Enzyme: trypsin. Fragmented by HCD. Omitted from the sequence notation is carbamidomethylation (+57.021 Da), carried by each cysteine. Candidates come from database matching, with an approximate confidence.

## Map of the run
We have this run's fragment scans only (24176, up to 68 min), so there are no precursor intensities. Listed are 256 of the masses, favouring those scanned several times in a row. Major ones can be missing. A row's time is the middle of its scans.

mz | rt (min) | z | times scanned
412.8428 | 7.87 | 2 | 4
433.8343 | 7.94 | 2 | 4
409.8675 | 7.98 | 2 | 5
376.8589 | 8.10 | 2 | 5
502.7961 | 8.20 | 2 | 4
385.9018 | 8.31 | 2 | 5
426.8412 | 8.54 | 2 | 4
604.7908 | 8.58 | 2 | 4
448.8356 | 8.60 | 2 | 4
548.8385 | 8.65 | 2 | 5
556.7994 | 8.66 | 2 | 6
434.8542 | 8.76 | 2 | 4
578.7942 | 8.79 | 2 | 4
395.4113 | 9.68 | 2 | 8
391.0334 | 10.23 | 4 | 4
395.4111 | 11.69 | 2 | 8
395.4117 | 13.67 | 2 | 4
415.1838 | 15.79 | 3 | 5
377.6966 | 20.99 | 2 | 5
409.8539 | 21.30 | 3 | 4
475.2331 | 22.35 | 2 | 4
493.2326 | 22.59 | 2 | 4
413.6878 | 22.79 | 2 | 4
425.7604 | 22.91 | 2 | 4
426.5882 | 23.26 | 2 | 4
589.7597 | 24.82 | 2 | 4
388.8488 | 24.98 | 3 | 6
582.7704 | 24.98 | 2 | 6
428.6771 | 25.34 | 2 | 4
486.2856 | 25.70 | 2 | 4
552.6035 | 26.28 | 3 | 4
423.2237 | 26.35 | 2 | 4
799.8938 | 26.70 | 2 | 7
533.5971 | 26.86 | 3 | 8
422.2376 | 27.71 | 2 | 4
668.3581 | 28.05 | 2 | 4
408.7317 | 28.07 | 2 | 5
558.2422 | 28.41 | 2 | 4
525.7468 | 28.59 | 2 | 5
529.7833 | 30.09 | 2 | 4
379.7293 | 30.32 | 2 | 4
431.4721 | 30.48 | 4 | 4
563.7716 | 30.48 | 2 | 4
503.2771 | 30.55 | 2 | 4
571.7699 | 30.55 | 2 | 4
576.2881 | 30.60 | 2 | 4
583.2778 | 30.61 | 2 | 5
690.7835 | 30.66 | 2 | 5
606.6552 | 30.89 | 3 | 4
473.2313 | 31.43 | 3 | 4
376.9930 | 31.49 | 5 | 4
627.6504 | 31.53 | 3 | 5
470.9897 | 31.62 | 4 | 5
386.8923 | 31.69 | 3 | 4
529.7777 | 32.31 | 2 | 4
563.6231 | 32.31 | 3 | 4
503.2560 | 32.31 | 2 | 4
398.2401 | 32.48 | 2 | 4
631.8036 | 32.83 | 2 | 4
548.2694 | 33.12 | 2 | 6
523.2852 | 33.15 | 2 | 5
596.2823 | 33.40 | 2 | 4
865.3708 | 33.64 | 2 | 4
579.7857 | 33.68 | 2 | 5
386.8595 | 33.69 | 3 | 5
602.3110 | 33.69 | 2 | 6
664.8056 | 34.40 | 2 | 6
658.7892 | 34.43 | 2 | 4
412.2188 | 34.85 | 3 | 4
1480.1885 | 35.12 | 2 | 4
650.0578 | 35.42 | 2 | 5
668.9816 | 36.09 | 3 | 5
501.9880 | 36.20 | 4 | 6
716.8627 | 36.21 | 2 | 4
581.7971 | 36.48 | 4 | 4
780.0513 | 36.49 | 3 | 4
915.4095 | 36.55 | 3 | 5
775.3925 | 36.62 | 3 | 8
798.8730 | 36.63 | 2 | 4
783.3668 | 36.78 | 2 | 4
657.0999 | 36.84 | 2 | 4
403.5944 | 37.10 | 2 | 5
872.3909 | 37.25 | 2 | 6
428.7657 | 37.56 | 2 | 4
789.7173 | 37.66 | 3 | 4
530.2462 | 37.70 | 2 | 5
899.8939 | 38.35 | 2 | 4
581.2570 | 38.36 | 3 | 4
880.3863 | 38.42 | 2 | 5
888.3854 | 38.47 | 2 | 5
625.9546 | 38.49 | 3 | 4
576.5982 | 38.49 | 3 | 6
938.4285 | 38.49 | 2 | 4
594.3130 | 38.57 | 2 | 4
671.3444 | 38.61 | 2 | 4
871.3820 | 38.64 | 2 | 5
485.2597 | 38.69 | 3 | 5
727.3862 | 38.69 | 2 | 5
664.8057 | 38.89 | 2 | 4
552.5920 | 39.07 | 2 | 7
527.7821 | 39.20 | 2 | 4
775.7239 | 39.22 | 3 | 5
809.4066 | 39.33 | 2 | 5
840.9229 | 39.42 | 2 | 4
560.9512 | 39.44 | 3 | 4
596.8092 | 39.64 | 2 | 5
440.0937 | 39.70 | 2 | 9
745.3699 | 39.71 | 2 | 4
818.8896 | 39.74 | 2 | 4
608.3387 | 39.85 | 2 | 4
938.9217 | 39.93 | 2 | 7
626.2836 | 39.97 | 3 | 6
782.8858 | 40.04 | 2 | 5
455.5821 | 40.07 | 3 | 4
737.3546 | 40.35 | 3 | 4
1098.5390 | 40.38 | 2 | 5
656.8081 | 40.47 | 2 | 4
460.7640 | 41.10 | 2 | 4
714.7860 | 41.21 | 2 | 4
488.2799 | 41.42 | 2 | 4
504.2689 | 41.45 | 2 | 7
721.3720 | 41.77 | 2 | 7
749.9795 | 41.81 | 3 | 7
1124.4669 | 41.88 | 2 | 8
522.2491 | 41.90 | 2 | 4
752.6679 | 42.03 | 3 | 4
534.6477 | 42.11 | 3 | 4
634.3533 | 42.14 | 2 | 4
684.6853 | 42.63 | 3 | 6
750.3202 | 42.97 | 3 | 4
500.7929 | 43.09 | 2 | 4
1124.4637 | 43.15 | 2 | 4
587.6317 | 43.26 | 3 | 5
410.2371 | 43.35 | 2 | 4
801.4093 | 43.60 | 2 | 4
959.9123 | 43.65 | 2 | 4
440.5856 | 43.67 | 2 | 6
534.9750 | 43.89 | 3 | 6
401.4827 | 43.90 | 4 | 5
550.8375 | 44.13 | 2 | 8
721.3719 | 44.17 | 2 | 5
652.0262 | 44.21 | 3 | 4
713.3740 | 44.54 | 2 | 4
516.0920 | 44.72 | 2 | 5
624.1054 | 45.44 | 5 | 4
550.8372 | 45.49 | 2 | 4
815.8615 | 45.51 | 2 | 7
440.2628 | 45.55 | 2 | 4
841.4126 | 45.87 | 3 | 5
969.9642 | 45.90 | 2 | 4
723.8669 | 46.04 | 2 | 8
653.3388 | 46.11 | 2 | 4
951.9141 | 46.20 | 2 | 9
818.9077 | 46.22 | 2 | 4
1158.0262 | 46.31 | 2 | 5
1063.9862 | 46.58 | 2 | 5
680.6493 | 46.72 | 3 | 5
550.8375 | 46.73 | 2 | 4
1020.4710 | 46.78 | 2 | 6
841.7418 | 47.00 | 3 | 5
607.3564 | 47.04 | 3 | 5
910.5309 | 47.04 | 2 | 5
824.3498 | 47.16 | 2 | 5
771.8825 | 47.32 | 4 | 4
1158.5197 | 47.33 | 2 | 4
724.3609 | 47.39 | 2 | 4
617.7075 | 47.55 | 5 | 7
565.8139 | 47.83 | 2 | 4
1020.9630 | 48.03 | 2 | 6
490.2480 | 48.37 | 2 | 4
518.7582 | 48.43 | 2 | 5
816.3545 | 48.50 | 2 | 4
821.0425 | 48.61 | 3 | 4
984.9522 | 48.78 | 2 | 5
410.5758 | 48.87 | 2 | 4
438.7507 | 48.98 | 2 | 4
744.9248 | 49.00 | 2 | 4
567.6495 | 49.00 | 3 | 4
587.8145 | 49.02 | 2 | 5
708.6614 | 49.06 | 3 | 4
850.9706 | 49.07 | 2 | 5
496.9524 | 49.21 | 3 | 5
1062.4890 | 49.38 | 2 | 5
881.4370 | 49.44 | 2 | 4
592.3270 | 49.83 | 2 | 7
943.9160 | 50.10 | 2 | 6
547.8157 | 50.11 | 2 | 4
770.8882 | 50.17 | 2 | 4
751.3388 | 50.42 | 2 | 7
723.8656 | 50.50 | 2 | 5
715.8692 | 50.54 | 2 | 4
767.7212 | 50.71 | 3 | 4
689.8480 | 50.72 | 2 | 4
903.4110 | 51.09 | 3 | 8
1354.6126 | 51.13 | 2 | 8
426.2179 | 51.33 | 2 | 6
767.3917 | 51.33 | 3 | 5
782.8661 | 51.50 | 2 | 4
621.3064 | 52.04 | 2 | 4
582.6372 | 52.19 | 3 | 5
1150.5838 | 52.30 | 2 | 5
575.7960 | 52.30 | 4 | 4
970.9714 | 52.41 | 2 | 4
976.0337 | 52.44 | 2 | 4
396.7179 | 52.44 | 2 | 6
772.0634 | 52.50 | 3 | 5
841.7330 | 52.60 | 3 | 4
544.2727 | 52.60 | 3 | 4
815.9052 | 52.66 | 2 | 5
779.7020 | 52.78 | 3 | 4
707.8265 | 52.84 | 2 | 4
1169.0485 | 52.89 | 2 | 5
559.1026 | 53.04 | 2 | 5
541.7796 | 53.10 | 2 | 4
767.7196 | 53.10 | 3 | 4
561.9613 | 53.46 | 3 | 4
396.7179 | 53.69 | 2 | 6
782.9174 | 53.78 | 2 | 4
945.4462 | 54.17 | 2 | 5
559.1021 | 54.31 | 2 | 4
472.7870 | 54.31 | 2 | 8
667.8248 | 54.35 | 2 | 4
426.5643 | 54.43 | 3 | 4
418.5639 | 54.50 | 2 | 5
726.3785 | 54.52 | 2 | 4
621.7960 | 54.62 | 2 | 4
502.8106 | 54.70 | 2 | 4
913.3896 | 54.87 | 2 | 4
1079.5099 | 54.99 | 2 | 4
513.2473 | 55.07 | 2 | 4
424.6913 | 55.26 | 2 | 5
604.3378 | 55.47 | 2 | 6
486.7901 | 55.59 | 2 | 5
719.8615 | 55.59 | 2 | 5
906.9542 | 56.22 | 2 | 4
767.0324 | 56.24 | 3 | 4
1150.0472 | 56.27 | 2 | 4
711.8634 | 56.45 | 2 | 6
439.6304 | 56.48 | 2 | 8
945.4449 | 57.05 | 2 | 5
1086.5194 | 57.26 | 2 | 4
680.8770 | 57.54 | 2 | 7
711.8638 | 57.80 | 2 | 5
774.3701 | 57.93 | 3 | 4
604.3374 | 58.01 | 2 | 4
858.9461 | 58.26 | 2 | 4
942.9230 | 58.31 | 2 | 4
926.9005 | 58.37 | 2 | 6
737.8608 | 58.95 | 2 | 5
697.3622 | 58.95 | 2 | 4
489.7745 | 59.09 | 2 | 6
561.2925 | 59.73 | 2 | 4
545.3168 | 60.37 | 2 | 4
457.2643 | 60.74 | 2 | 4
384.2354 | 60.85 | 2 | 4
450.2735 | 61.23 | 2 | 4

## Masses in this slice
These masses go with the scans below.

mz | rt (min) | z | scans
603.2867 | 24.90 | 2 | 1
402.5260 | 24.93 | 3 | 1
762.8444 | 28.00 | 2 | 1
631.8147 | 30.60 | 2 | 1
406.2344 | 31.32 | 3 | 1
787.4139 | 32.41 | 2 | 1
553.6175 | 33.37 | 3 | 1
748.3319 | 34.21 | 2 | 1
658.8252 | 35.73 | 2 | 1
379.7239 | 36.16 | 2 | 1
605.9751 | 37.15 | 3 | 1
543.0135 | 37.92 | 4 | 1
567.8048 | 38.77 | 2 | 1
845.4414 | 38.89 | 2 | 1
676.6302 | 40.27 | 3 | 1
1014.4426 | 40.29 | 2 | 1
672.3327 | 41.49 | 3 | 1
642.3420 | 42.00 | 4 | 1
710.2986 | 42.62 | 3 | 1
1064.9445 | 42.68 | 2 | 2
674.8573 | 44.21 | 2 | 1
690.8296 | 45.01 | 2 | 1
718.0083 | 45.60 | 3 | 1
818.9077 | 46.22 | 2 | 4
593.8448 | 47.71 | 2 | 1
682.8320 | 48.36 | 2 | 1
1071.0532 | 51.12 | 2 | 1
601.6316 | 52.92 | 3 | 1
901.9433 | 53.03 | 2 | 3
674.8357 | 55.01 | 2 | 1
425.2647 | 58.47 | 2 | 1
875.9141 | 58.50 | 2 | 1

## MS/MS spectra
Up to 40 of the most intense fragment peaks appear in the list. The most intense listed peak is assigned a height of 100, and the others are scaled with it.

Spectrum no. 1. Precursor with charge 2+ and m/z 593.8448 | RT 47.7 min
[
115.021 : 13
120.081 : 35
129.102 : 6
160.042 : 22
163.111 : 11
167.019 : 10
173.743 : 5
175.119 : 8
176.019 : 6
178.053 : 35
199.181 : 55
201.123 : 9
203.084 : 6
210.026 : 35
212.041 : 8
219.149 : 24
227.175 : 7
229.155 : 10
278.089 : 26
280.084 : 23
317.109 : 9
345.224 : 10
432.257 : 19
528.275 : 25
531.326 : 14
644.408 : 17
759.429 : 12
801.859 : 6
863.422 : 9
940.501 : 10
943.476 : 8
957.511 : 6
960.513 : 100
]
Top hit: LISNDLVSGLR (99%)
Ion assignments:
  175.119 y1
  345.224 y3
  432.257 y4
  531.326 y5
  644.408 y6
  759.429 y7
  960.513 y9
  227.175 b2
  199.181 a2
  201.123 int IS
  317.109 int SND

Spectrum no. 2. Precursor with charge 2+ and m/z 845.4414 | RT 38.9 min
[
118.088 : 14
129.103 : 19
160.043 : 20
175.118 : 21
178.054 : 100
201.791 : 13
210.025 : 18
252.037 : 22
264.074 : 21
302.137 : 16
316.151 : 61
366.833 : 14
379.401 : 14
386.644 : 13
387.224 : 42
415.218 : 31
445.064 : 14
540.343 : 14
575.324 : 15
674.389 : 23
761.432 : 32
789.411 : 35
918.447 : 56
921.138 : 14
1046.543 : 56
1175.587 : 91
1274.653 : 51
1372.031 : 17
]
Top hit: LSDVVEKEDVSEAIR as its M+1 isotope (99%)
Ion assignments:
  175.118 y1
  575.324 y5
  674.389 y6
  789.411 y7
  918.447 y8
  1046.543 y9
  1175.587 y10
  1274.653 y11
  316.151 b3
  415.218 b4
  387.224 a4

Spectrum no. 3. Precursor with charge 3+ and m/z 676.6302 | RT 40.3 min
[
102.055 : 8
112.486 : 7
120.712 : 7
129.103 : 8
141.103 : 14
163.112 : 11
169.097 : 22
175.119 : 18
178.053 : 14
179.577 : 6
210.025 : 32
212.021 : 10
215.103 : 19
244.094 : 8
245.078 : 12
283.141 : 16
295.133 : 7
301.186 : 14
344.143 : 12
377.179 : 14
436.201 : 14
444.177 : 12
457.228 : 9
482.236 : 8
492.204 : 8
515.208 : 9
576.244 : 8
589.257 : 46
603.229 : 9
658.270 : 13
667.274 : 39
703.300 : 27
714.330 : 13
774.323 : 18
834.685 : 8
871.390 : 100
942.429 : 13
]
Top hit: VDELDAAEQDAPANPDSDR (99%)
Ion assignments:
  175.119 y1
  377.179 y3
  492.204 y4
  589.257 y5
  295.133 y5(2+)
  703.300 y6
  871.390 y8
  436.201 y8(2+)
  942.429 y9
  215.103 b2
  344.143 b3
  457.228 b4
  714.330 b7
  141.103 int AP-CO
  169.097 int AP
  244.094 int QD
  245.078 int DE
  283.141 int PAN
  102.055 immonium E

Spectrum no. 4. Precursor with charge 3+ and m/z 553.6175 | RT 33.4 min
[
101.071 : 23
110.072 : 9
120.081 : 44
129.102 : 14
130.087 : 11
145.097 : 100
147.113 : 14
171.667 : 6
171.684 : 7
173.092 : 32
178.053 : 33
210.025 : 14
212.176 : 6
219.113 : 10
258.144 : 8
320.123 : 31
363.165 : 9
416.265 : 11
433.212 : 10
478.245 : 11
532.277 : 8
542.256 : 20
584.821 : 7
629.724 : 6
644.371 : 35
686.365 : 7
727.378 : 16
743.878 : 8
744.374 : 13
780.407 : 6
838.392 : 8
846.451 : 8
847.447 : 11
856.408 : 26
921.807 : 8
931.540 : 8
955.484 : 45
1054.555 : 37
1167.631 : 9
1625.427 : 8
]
Top hit: TADGFIVVEGKHEEK (99%)
Ion assignments:
  147.113 y1
  542.256 y4
  727.378 y6
  856.408 y7
  955.484 y8
  478.245 y8(2+)
  1054.555 y9
  1167.631 y10
  686.365 y12(2+)
  743.878 y13(2+)
  173.092 b2
  129.102 y1-H2O
  130.087 y1-NH3
  258.144 y2-H2O
  838.392 y7-H2O
  145.097 a2
  320.123 int DGF
  110.072 immonium H
  120.081 immonium F
  744.374 y13(2+) M+1

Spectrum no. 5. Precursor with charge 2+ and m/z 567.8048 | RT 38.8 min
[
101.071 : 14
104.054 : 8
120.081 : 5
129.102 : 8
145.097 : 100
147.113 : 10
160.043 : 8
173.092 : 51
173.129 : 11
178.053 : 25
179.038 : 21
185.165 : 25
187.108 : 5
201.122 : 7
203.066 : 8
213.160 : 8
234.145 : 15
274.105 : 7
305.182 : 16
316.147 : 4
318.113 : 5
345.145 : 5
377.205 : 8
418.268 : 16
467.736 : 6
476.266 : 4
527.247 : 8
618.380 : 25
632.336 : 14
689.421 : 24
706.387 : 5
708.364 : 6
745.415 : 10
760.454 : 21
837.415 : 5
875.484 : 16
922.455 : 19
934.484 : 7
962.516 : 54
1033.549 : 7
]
Top hit: TASDAASILASK (99%)
Ion assignments:
  147.113 y1
  234.145 y2
  305.182 y3
  418.268 y4
  618.380 y6
  689.421 y7
  760.454 y8
  875.484 y9
  962.516 y10
  1033.549 y11
  173.092 b2
  129.102 y1-H2O
  145.097 a2
  173.129 int SI-CO
  201.122 int SI
  203.066 int SD
  274.105 int ASD

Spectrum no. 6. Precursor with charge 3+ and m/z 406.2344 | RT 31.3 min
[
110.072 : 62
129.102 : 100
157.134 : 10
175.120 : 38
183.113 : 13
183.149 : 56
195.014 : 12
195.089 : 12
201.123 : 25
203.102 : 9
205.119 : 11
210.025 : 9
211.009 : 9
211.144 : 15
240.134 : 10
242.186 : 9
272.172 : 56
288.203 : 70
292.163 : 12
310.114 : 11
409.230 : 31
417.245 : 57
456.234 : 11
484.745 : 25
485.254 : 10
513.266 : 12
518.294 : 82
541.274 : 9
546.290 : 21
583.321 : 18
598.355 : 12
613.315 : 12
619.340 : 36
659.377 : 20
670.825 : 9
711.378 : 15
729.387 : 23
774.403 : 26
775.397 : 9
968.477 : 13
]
Top hit: LKEVGATTELR (98%)
Ion assignments:
  175.120 y1
  288.203 y2
  417.245 y3
  518.294 y4
  619.340 y5
  242.186 b2
  598.355 b6
  729.387 y7-H2O

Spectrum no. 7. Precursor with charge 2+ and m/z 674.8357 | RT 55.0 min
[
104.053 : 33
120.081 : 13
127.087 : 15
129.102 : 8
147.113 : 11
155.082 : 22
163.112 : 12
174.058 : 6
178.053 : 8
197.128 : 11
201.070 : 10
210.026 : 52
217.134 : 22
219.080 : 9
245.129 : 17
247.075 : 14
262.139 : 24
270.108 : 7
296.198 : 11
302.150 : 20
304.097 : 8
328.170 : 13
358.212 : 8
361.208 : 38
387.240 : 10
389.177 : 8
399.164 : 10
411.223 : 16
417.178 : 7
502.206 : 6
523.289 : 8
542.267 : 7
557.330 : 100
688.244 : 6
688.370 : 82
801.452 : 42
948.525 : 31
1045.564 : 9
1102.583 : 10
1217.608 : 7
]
Top hit: MDGPFIMPVVDK (99%)
Ion assignments:
  147.113 y1
  262.139 y2
  361.208 y3
  557.330 y5
  688.370 y6
  801.452 y7
  948.525 y8
  1045.564 y9
  523.289 y9(2+)
  1102.583 y10
  1217.608 y11
  247.075 b2
  304.097 b3
  129.102 y1-H2O
  219.080 a2
  127.087 int GP-CO
  155.082 int GP
  197.128 int PV
  217.134 int PF-CO
  245.129 int PF
  270.108 int DGP
  296.198 int PVV
  302.150 int GPF
  328.170 int MPV
  358.212 int PFI
  411.223 int PVVD
  417.178 int DGPF
  104.053 immonium M
  120.081 immonium F

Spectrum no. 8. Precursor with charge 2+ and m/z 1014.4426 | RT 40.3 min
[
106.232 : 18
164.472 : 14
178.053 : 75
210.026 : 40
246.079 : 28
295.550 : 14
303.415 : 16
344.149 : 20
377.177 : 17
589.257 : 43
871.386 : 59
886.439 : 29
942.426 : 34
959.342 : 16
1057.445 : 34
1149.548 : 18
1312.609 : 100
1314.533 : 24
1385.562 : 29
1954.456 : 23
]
The same neutral mass as scan 3, at another charge and at about the same time. Recurring here: scan 3's b3, y3, y5, y8 and y9.
Top hit: VDELDAAEQDAPANPDSDR (90%)
Ion assignments:
  377.177 y3
  589.257 y5
  871.386 y8
  942.426 y9
  1057.445 y10
  1314.533 y12
  344.149 b3

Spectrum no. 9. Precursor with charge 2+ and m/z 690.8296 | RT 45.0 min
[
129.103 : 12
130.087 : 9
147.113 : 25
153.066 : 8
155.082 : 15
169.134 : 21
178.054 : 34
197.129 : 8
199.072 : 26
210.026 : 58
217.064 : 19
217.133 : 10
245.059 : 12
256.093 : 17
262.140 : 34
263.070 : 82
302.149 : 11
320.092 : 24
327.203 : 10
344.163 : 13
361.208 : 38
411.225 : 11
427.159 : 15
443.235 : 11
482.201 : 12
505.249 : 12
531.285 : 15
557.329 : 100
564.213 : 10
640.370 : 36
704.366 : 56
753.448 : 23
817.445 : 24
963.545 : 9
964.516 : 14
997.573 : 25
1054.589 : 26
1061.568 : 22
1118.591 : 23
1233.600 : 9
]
Against scan 7, the neutral mass is about 31.99 Da heavier. Recurring here: scan 7's y1, y2, y3 and y5.
Top hit: M[Oxidation]DGPFIM[Oxidation]PVVDK (99%)
Ion assignments:
  147.113 y1
  262.140 y2
  361.208 y3
  557.329 y5
  704.366 y6
  817.445 y7
  964.516 y8
  1061.568 y9
  531.285 y9(2+)
  1118.591 y10
  263.070 b2
  320.092 b3
  564.213 b5
  129.103 y1-H2O
  130.087 y1-NH3
  640.370 y6-CH4SO
  753.448 y7-CH4SO
  997.573 y9-CH4SO
  1054.589 y10-CH4SO
  199.072 b2-CH4SO
  245.059 b2-H2O
  256.093 b3-CH4SO
  155.082 int GP
  169.134 int PV-CO
  197.129 int PV
  302.149 int GPF
  344.163 int M[Oxidation]PV
  411.225 int PVVD
  443.235 int M[Oxidation]PVV
  505.249 int PFIM[Oxidation]

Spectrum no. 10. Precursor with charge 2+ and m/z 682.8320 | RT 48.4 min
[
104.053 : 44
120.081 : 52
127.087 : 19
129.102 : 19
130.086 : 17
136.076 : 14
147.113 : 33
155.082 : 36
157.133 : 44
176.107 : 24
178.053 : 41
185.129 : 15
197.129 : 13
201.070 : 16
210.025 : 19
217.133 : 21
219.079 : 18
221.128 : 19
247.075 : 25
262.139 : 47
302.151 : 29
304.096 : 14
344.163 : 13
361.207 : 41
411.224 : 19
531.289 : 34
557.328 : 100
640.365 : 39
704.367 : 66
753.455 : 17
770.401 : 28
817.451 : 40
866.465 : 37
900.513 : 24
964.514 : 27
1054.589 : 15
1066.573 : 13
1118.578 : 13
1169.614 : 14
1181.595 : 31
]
Relative to scan 9, this peptide measures about 16.00 Da lighter. The peaks in common include that scan's y1, y2, y3, y5, y6, y7, y8 and y9(2+). Moved by the same mass: scan 9's b2 to 247.075, b3 to 304.096.
Top hit: MDGPFIM[Oxidation]PVVDK (99%)
Ion assignments:
  147.113 y1
  262.139 y2
  361.207 y3
  557.328 y5
  704.367 y6
  817.451 y7
  964.514 y8
  531.289 y9(2+)
  247.075 b2
  304.096 b3
  129.102 y1-H2O
  130.086 y1-NH3
  640.365 y6-CH4SO
  753.455 y7-CH4SO
  900.513 y8-CH4SO
  1054.589 y10-CH4SO
  1169.614 y11-CH4SO
  219.079 a2
  127.087 int GP-CO
  155.082 int GP
  197.129 int PV
  302.151 int GPF
  344.163 int M[Oxidation]PV
  411.224 int PVVD
  104.053 immonium M
  120.081 immonium F

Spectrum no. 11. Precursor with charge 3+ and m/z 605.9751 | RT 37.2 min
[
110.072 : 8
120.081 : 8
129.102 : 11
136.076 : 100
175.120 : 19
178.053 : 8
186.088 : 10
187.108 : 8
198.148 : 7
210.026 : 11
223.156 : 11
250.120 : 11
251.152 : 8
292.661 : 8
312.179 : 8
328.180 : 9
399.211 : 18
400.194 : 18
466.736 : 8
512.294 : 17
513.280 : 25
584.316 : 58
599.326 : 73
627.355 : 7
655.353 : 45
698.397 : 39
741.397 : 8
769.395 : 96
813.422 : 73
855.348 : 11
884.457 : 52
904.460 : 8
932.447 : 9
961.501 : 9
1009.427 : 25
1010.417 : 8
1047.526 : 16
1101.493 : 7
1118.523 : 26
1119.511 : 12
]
Top hit: RAGDIAANYADVSLSHR (99%)
Ion assignments:
  175.120 y1
  312.179 y2
  399.211 y3
  512.294 y4
  599.326 y5
  698.397 y6
  813.422 y7
  884.457 y8
  1047.526 y9
  400.194 b4
  513.280 b5
  584.316 b6
  292.661 b6(2+)
  655.353 b7
  328.180 b7(2+)
  769.395 b8
  466.736 b9(2+)
  1118.523 b11
  1101.493 b11-NH3
  627.355 a7
  741.397 a8
  186.088 int AN
  187.108 int VS
  110.072 immonium H
  136.076 immonium Y

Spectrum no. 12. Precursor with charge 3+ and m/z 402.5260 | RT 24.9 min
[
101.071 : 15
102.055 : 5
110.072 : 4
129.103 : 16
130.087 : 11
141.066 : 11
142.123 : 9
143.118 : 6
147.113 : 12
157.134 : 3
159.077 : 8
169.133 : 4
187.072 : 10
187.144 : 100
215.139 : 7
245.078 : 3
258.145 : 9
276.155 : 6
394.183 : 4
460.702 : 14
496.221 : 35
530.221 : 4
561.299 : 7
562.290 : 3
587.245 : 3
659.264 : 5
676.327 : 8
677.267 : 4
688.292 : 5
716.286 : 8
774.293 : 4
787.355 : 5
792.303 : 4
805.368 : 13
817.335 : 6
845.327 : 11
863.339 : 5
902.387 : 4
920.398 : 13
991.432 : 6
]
Top hit: TIADEDREEK (99%)
Ion assignments:
  147.113 y1
  276.155 y2
  561.299 y4
  676.327 y5
  805.368 y6
  920.398 y7
  460.702 y7(2+)
  991.432 y8
  496.221 y8(2+)
  215.139 b2
  129.103 y1-H2O
  130.087 y1-NH3
  258.145 y2-H2O
  787.355 y6-H2O
  394.183 y6-H2O(2+)
  902.387 y7-H2O
  187.144 a2
  159.077 int AD-CO
  187.072 int AD
  245.078 int DE
  530.221 int EDRE
  102.055 immonium E

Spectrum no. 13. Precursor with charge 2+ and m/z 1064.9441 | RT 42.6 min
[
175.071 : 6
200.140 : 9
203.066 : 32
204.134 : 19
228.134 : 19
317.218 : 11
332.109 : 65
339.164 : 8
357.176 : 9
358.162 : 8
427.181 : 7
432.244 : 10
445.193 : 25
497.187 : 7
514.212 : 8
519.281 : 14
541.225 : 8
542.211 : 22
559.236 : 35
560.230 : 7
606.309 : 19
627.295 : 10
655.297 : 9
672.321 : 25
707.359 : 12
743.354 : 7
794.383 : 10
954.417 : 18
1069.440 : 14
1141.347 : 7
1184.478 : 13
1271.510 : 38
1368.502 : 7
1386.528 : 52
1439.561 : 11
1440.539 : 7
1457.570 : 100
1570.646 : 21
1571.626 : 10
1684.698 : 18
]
Top hit: SDELNIADSDDCSTSSDLGK (99%)
Ion assignments:
  204.134 y2
  317.218 y3
  432.244 y4
  519.281 y5
  606.309 y6
  707.359 y7
  794.383 y8
  954.417 y9
  1069.440 y10
  1184.478 y11
  1271.510 y12
  1386.528 y13
  1457.570 y14
  1570.646 y15
  1684.698 y16
  203.066 b2
  332.109 b3
  445.193 b4
  559.236 b5
  672.321 b6
  743.354 b7
  1439.561 y14-H2O
  1440.539 y14-NH3
  427.181 b4-H2O
  541.225 b5-H2O
  542.211 b5-NH3
  655.297 b6-NH3
  175.071 a2
  200.140 int LN-CO
  228.134 int LN
  339.164 int ELN-H2O
  357.176 int ELN
  358.162 int DEL

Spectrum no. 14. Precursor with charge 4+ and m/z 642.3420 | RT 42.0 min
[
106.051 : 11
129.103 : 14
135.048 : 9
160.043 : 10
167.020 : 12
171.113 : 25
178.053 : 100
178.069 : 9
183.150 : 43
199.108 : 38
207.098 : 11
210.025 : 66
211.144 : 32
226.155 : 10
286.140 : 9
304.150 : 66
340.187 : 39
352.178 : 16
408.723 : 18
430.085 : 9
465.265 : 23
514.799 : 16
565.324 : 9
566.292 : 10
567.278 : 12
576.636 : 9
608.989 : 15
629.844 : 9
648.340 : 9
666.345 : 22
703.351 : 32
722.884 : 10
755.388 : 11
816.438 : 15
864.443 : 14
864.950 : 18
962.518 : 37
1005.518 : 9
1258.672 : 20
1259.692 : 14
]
Top hit: KPQPDHILVTEPKDEPVPLEPTS (99%)
Ion assignments:
  106.051 y1
  207.098 y2
  304.150 y3
  226.155 b2
  566.292 b5
  703.351 b6
  352.178 b6(2+)
  816.438 b7
  408.723 b7(2+)
  465.265 b8(2+)
  514.799 b9(2+)
  565.324 b10(2+)
  1258.672 b11
  629.844 b11(2+)
  864.443 b15(2+)
  576.636 b15(3+)
  608.989 b16(3+)
  962.518 b17(2+)
  286.140 y3-H2O
  171.113 int PT-CO
  183.150 int PL-CO
  199.108 int PT
  211.144 int PL
  340.187 int PLE
  567.278 int PKDEP
  666.345 int PKDEPV
  864.950 b15(2+) M+1

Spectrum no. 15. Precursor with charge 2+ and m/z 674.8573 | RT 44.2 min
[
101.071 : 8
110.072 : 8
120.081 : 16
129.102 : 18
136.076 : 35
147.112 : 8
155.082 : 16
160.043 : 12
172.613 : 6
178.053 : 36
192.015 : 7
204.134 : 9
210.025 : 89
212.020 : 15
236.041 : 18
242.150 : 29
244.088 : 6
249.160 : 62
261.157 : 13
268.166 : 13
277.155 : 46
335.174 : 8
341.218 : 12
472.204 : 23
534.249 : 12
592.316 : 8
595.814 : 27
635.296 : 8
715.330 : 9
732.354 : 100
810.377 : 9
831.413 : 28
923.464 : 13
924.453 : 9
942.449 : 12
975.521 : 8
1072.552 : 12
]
Top hit: LYLQVPTSADNK (99%)
Ion assignments:
  147.112 y1
  261.157 y2
  534.249 y5
  635.296 y6
  732.354 y7
  831.413 y8
  1072.552 y10
  277.155 b2
  129.102 y1-H2O
  715.330 y7-NH3
  942.449 y9-NH3
  249.160 a2
  242.150 int LQ
  341.218 int LQV
  472.204 int PTSAD
  101.071 immonium Q
  136.076 immonium Y

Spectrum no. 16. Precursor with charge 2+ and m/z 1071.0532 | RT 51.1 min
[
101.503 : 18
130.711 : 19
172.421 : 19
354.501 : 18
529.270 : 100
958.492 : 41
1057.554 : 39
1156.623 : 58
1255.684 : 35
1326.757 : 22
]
Top hit: INNACLEAVVVTNTIPQER (90%)
Ion assignments:
  529.270 y4
  958.492 y8
  1057.554 y9
  1156.623 y10
  1255.684 y11

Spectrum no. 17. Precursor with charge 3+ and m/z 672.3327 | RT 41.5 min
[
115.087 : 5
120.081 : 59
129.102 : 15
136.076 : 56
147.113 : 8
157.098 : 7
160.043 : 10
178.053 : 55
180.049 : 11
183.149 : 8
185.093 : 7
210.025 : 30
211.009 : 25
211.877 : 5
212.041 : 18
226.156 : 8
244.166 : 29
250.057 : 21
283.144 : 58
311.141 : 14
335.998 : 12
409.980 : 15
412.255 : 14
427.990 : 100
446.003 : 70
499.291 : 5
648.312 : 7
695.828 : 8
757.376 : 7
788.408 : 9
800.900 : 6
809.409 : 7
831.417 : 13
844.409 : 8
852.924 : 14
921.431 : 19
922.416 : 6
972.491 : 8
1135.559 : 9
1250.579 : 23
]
Top hit: FYSPIRDYSKEESPAPK as its M+1 isotope (90%)
Ion assignments:
  147.113 y1
  244.166 y2
  412.255 y4
  499.291 y5
  757.376 y7
  972.491 y9
  1135.559 y10
  1250.579 y11
  311.141 b2
  129.102 y1-H2O
  226.156 y2-H2O
  283.144 a2
  120.081 immonium F
  136.076 immonium Y

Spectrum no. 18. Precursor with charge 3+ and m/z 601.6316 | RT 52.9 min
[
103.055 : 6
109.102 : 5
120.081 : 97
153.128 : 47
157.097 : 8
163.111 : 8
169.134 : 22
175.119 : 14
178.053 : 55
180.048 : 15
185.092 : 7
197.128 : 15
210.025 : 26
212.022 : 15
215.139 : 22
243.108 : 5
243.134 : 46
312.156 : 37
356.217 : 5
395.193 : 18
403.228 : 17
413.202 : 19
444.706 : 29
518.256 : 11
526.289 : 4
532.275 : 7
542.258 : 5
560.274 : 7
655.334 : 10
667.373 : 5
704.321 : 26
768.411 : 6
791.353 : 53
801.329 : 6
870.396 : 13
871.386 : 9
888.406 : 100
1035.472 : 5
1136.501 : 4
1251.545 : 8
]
Top hit: LEIPVDTFPSGEDVER (99%)
Ion assignments:
  175.119 y1
  403.228 y3
  518.256 y4
  704.321 y6
  791.353 y7
  888.406 y8
  444.706 y8(2+)
  1035.472 y9
  1251.545 y11
  243.134 b2
  356.217 b3
  667.373 b6
  768.411 b7
  870.396 y8-H2O
  871.386 y8-NH3
  215.139 a2
  157.097 int PS-CO
  169.134 int PV-CO
  185.092 int PS
  197.128 int PV
  312.156 int PVD
  413.202 int PVDT
  560.274 int PVDTF
  120.081 immonium F

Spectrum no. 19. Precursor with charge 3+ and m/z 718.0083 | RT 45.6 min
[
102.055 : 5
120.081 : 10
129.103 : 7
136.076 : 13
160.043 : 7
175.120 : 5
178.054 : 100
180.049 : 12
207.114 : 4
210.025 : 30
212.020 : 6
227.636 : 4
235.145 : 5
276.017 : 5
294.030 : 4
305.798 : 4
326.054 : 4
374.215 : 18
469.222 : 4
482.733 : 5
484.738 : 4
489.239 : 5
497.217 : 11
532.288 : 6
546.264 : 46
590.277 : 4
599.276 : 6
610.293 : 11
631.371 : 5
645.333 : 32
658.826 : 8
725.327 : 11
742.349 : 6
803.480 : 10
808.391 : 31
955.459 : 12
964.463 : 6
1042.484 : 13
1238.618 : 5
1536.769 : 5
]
Top hit: [Gln->pyro-Glu]-QFTHIDKEQSFYVGDAAGR (99%)
Ion assignments:
  175.120 y1
  374.215 y4
  489.239 y5
  546.264 y6
  645.333 y7
  808.391 y8
  955.459 y9
  1042.484 y10
  497.217 b4
  610.293 b5
  725.327 b6
  599.276 b10(2+)
  469.222 y9-H2O(2+)
  964.463 b8-H2O
  482.733 b8-H2O(2+)
  590.277 b10-H2O(2+)
  102.055 immonium E
  120.081 immonium F
  136.076 immonium Y

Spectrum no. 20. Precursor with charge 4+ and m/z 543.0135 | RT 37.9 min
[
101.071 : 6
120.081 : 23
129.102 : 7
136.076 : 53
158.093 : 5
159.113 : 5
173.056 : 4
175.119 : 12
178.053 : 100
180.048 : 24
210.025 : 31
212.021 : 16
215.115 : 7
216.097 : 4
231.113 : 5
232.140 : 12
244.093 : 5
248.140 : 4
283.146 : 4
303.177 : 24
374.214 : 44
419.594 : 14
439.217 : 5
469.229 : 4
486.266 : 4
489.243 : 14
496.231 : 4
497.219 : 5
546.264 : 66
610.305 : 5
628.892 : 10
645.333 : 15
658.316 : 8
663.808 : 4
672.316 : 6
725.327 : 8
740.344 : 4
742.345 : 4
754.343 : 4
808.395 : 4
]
Compared with scan 19, this peptide measures about 17.02 Da heavier. Shared peaks include scan 19's y1, y4, y5, y6, y7 and y8. Moved by the same mass: that scan's b6 to 742.345.
Top hit: QFTHIDKEQSFYVGDAAGR (99%)
Ion assignments:
  175.119 y1
  232.140 y2
  303.177 y3
  374.214 y4
  489.243 y5
  546.264 y6
  645.333 y7
  808.395 y8
  742.345 b6
  158.093 y1-NH3
  215.115 y2-NH3
  469.229 y9-H2O(2+)
  496.231 b4-H2O
  497.219 b4-NH3
  725.327 b6-NH3
  672.316 b11-H2O(2+)
  754.343 b12-NH3(2+)
  101.071 a1
  248.140 a2
  173.056 int GD
  216.097 int QS
  244.093 int GDA
  120.081 immonium F
  136.076 immonium Y

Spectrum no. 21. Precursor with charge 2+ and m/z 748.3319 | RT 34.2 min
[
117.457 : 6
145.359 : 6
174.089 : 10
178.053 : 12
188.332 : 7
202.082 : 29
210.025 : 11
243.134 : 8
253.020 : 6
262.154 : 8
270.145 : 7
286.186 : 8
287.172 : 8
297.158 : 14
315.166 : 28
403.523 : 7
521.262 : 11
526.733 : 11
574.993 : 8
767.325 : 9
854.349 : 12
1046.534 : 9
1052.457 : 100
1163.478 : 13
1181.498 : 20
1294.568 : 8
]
Top hit: NSLEPTSDMSEGTK (90%)
Ion assignments:
  521.262 y5
  767.325 y7
  854.349 y8
  1052.457 y10
  526.733 y10(2+)
  1181.498 y11
  202.082 b2
  315.166 b3
  1163.478 y11-H2O
  297.158 b3-H2O
  174.089 a2
  287.172 a3
  243.134 int LE

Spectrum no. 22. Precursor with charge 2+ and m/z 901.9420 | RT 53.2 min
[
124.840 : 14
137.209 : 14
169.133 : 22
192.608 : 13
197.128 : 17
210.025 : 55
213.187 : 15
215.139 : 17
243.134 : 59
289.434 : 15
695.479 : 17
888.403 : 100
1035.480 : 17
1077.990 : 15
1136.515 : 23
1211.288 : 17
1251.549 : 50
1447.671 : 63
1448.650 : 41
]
The same neutral mass as scan 18, at another charge and at about the same time. The peaks in common include that scan's b2, y8, y9 and y11.
Top hit: LEIPVDTFPSGEDVER (90%)
Ion assignments:
  888.403 y8
  1035.480 y9
  1136.515 y10
  1251.549 y11
  1447.671 y13
  243.134 b2
  215.139 a2
  169.133 int PV-CO
  197.128 int PV

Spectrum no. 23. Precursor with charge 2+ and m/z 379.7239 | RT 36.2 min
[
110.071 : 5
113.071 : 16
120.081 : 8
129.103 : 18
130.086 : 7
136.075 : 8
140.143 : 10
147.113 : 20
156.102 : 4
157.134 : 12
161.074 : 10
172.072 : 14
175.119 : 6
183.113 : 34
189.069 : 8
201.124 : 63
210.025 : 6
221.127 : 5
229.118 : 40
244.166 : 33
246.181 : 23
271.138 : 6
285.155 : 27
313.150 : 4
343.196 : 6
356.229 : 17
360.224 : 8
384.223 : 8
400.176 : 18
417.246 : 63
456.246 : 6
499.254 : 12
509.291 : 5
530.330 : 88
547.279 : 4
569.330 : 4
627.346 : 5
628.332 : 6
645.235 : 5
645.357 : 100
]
Top hit: LDIGNVK (98%)
Ion assignments:
  147.113 y1
  246.181 y2
  360.224 y3
  417.246 y4
  530.330 y5
  645.357 y6
  229.118 b2
  129.103 y1-H2O
  130.086 y1-NH3
  343.196 y3-NH3
  627.346 y6-H2O
  628.332 y6-NH3
  201.124 a2
  172.072 int GN
  271.138 int GNV
  285.155 int IGN
  384.223 int IGNV

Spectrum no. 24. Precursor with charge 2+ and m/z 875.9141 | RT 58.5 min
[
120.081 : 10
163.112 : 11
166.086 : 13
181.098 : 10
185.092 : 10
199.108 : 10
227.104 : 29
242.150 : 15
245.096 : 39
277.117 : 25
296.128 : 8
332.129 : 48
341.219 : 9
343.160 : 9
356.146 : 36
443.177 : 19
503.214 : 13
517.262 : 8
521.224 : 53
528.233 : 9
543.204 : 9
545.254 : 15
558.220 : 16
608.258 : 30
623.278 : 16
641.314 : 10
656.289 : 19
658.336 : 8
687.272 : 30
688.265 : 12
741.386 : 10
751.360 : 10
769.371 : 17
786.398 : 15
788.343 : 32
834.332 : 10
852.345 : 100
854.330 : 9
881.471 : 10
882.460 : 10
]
Top hit: LQTTDNLLPM[Oxidation]SPEEF (90%)
Ion assignments:
  166.086 y1
  521.224 y4
  608.258 y5
  852.345 y7
  242.150 b2
  786.398 b7
  277.117 y2-H2O
  503.214 y4-H2O
  788.343 y7-CH4SO
  834.332 y7-H2O
  656.289 b6-NH3
  769.371 b7-NH3
  881.471 b8-H2O
  882.460 b8-NH3
  185.092 int SP
  199.108 int PE-CO
  227.104 int PE
  245.096 int PM[Oxidation]
  332.129 int PM[Oxidation]S
  341.219 int NLL
  343.160 int DNL
  356.146 int PEE
  443.177 int SPEE
  558.220 int PM[Oxidation]SPE
  120.081 immonium F

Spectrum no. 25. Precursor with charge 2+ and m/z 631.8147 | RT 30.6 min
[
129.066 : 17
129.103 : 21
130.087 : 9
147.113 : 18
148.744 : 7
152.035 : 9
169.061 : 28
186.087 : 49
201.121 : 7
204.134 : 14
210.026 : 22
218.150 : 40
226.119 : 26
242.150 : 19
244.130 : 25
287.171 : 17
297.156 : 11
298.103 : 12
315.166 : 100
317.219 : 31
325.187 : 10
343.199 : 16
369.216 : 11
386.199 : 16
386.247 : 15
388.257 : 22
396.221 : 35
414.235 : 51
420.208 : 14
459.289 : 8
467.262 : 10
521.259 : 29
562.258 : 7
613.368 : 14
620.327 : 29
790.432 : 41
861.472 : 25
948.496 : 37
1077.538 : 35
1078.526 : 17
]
Top hit: GQESAGIVTSEGK (99%)
Ion assignments:
  147.113 y1
  204.134 y2
  420.208 y4
  521.259 y5
  620.327 y6
  790.432 y8
  861.472 y9
  948.496 y10
  1077.538 y11
  186.087 b2
  129.103 y1-H2O
  130.087 y1-NH3
  315.166 y3-H2O
  169.061 b2-NH3
  298.103 b3-NH3
  129.066 int AG
  242.150 int AGI

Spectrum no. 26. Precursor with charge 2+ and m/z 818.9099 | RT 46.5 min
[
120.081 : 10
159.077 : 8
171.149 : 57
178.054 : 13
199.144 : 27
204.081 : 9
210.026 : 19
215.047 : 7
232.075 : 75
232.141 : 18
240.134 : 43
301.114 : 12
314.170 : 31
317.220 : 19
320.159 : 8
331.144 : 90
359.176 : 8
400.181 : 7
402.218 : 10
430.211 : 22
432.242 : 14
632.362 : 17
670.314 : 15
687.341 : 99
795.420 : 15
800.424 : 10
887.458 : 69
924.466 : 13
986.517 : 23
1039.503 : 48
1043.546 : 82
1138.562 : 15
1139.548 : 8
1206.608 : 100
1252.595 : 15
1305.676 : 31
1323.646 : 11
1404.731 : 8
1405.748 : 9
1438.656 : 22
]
Top hit: VVDANVDEYTVDGLK (99%)
Ion assignments:
  317.220 y3
  432.242 y4
  632.362 y6
  795.420 y7
  924.466 y8
  1039.503 y9
  1138.562 y10
  1252.595 y11
  1323.646 y12
  1438.656 y13
  199.144 b2
  314.170 b3
  171.149 a2
  301.114 int DAN
  400.181 int VDAN
Further peaks fit a co-eluting peptide: ACVVYGVSIPQTEGR (2+), giving b2 232.075, y2 232.141, b3 331.144, b4 430.211, y6 687.341, y7 800.424, y8 887.458, y10 1043.546, y11 1206.608, y12 1305.676

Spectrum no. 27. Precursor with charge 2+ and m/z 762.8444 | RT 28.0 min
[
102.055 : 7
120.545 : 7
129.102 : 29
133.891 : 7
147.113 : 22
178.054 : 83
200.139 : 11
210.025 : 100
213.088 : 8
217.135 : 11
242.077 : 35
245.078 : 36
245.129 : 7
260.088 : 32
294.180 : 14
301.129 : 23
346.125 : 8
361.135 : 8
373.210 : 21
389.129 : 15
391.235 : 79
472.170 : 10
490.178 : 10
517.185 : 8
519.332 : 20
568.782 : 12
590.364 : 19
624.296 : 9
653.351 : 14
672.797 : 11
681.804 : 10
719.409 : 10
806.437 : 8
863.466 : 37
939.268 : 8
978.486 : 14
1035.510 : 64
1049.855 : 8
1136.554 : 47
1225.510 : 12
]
Top hit: GSDETGDGSEAKPFK (99%)
Ion assignments:
  147.113 y1
  294.180 y2
  391.235 y3
  519.332 y4
  590.364 y5
  719.409 y6
  806.437 y7
  863.466 y8
  978.486 y9
  1035.510 y10
  1136.554 y11
  568.782 y11(2+)
  260.088 b3
  389.129 b4
  490.178 b5
  129.102 y1-H2O
  624.296 y12-H2O(2+)
  681.804 y13-H2O(2+)
  242.077 b3-H2O
  472.170 b5-H2O
  361.135 a4
  200.139 int AK
  217.135 int PF-CO
  245.078 int DE
  245.129 int PF
  346.125 int DET
  102.055 immonium E

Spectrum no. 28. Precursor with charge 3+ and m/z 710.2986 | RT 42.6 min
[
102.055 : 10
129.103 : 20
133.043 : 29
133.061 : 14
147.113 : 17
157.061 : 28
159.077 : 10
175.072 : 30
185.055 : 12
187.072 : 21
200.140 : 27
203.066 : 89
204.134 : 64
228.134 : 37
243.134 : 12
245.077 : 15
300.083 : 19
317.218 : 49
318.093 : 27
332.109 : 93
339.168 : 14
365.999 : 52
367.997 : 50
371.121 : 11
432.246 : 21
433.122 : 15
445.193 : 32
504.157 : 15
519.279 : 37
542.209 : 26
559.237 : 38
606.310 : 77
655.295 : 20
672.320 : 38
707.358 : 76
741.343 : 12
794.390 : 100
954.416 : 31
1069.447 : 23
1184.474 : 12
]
Same neutral mass as scan 13, at another charge and at about the same time. The peaks in common include that scan's y4, y5, y6, y7, y8, y9, y10 and y11.
Top hit: SDELNIADSDDCSTSSDLGK (99%)
Ion assignments:
  147.113 y1
  204.134 y2
  317.218 y3
  432.246 y4
  519.279 y5
  606.310 y6
  707.358 y7
  794.390 y8
  954.416 y9
  1069.447 y10
  1184.474 y11
  203.066 b2
  332.109 b3
  445.193 b4
  559.237 b5
  672.320 b6
  129.103 y1-H2O
  185.055 b2-H2O
  542.209 b5-NH3
  655.295 b6-NH3
  175.072 a2
  159.077 int AD-CO
  187.072 int AD
  200.140 int LN-CO
  228.134 int LN
  243.134 int EL
  245.077 int DE
  300.083 int DSD-H2O
  318.093 int DSD
  433.122 int DSDD
  102.055 immonium E
  133.043 immonium C(cam)

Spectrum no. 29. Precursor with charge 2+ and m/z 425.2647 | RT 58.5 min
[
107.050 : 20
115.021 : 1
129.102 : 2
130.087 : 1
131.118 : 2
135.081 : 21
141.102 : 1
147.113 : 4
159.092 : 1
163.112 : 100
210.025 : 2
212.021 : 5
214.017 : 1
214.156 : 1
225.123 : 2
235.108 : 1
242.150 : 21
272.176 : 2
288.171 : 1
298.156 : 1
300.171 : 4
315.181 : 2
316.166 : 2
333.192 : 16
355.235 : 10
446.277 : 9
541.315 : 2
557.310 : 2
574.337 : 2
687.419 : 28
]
Top hit: unidentified

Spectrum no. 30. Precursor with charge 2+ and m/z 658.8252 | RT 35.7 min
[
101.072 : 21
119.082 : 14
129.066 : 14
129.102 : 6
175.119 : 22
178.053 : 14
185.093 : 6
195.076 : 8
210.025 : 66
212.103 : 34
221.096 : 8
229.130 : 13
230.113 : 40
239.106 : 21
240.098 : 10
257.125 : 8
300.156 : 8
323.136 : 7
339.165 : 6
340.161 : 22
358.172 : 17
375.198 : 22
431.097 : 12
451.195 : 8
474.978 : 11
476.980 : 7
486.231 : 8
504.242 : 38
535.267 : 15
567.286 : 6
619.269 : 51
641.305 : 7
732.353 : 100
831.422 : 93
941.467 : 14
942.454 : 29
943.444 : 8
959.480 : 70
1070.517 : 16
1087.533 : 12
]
Top hit: GATQQVIDEAER (99%)
Ion assignments:
  175.119 y1
  375.198 y3
  504.242 y4
  619.269 y5
  732.353 y6
  831.422 y7
  959.480 y8
  1087.533 y9
  129.066 b2
  230.113 b3
  358.172 b4
  486.231 b5
  942.454 b9
  941.467 y8-H2O
  1070.517 y9-NH3
  535.267 y9-H2O(2+)
  212.103 b3-H2O
  340.161 b4-H2O
  567.286 b6-H2O
  101.072 a2
  229.130 int QQ-CO
  257.125 int QQ

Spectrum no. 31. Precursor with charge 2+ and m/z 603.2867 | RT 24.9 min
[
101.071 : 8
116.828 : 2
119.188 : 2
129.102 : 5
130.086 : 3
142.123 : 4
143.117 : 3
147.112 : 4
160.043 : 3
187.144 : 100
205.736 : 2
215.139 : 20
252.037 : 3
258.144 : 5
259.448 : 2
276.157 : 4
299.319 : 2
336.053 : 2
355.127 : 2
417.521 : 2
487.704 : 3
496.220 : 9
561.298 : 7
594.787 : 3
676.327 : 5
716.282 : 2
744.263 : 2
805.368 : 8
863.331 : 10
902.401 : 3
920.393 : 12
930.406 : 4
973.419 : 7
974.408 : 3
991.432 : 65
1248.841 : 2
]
The same neutral mass as scan 12, at another charge and at about the same time. Shared peaks include that scan's y1, y2, y4, y5, y6, y7, y8 and y8(2+).
Top hit: TIADEDREEK (99%)
Ion assignments:
  147.112 y1
  276.157 y2
  561.298 y4
  676.327 y5
  805.368 y6
  920.393 y7
  991.432 y8
  496.220 y8(2+)
  215.139 b2
  930.406 b8
  129.102 y1-H2O
  130.086 y1-NH3
  258.144 y2-H2O
  973.419 y8-H2O
  974.408 y8-NH3
  487.704 y8-NH3(2+)
  187.144 a2

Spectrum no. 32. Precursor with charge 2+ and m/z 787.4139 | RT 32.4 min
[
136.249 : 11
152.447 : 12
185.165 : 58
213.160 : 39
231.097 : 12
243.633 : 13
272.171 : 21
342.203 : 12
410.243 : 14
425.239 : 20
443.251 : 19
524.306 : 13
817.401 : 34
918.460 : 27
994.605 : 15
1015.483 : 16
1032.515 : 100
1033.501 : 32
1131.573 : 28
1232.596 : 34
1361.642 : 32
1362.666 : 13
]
Top hit: VIETVNTSQQTTPR (99%)
Ion assignments:
  272.171 y2
  817.401 y7
  918.460 y8
  1032.515 y9
  1131.573 y10
  1361.642 y12
  213.160 b2
  342.203 b3
  443.251 b4
  1015.483 y9-NH3
  425.239 b4-H2O
  524.306 b5-H2O
  185.165 a2
  231.097 int ET

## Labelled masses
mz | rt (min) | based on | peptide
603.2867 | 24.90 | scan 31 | TIADEDREEK
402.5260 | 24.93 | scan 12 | TIADEDREEK
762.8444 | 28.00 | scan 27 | GSDETGDGSEAKPFK
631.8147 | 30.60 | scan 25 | GQESAGIVTSEGK
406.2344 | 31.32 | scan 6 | LKEVGATTELR
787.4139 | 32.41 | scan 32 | VIETVNTSQQTTPR
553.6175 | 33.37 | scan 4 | TADGFIVVEGKHEEK
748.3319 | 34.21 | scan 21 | NSLEPTSDMSEGTK
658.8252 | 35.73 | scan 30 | GATQQVIDEAER
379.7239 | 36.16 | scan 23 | LDIGNVK
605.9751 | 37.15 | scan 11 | RAGDIAANYADVSLSHR
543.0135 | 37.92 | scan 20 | QFTHIDKEQSFYVGDAAGR
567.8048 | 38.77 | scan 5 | TASDAASILASK
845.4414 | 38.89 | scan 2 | LSDVVEKEDVSEAIR as its M+1 isotope
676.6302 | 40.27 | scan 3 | VDELDAAEQDAPANPDSDR
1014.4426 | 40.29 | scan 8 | VDELDAAEQDAPANPDSDR
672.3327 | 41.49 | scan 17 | FYSPIRDYSKEESPAPK as its M+1 isotope
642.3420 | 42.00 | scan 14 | KPQPDHILVTEPKDEPVPLEPTS
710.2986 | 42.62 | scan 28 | SDELNIADSDDCSTSSDLGK
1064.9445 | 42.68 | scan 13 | SDELNIADSDDCSTSSDLGK
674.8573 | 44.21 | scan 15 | LYLQVPTSADNK
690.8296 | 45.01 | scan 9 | M[Oxidation]DGPFIM[Oxidation]PVVDK
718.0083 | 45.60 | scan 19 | [Gln->pyro-Glu]-QFTHIDKEQSFYVGDAAGR
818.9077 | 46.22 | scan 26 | VVDANVDEYTVDGLK
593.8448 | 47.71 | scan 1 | LISNDLVSGLR
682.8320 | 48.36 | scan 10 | MDGPFIM[Oxidation]PVVDK
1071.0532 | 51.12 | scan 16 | INNACLEAVVVTNTIPQER
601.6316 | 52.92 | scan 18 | LEIPVDTFPSGEDVER
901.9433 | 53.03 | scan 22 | LEIPVDTFPSGEDVER
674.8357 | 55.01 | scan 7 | MDGPFIMPVVDK
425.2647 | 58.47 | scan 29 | unlabelled
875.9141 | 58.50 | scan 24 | LQTTDNLLPM[Oxidation]SPEEF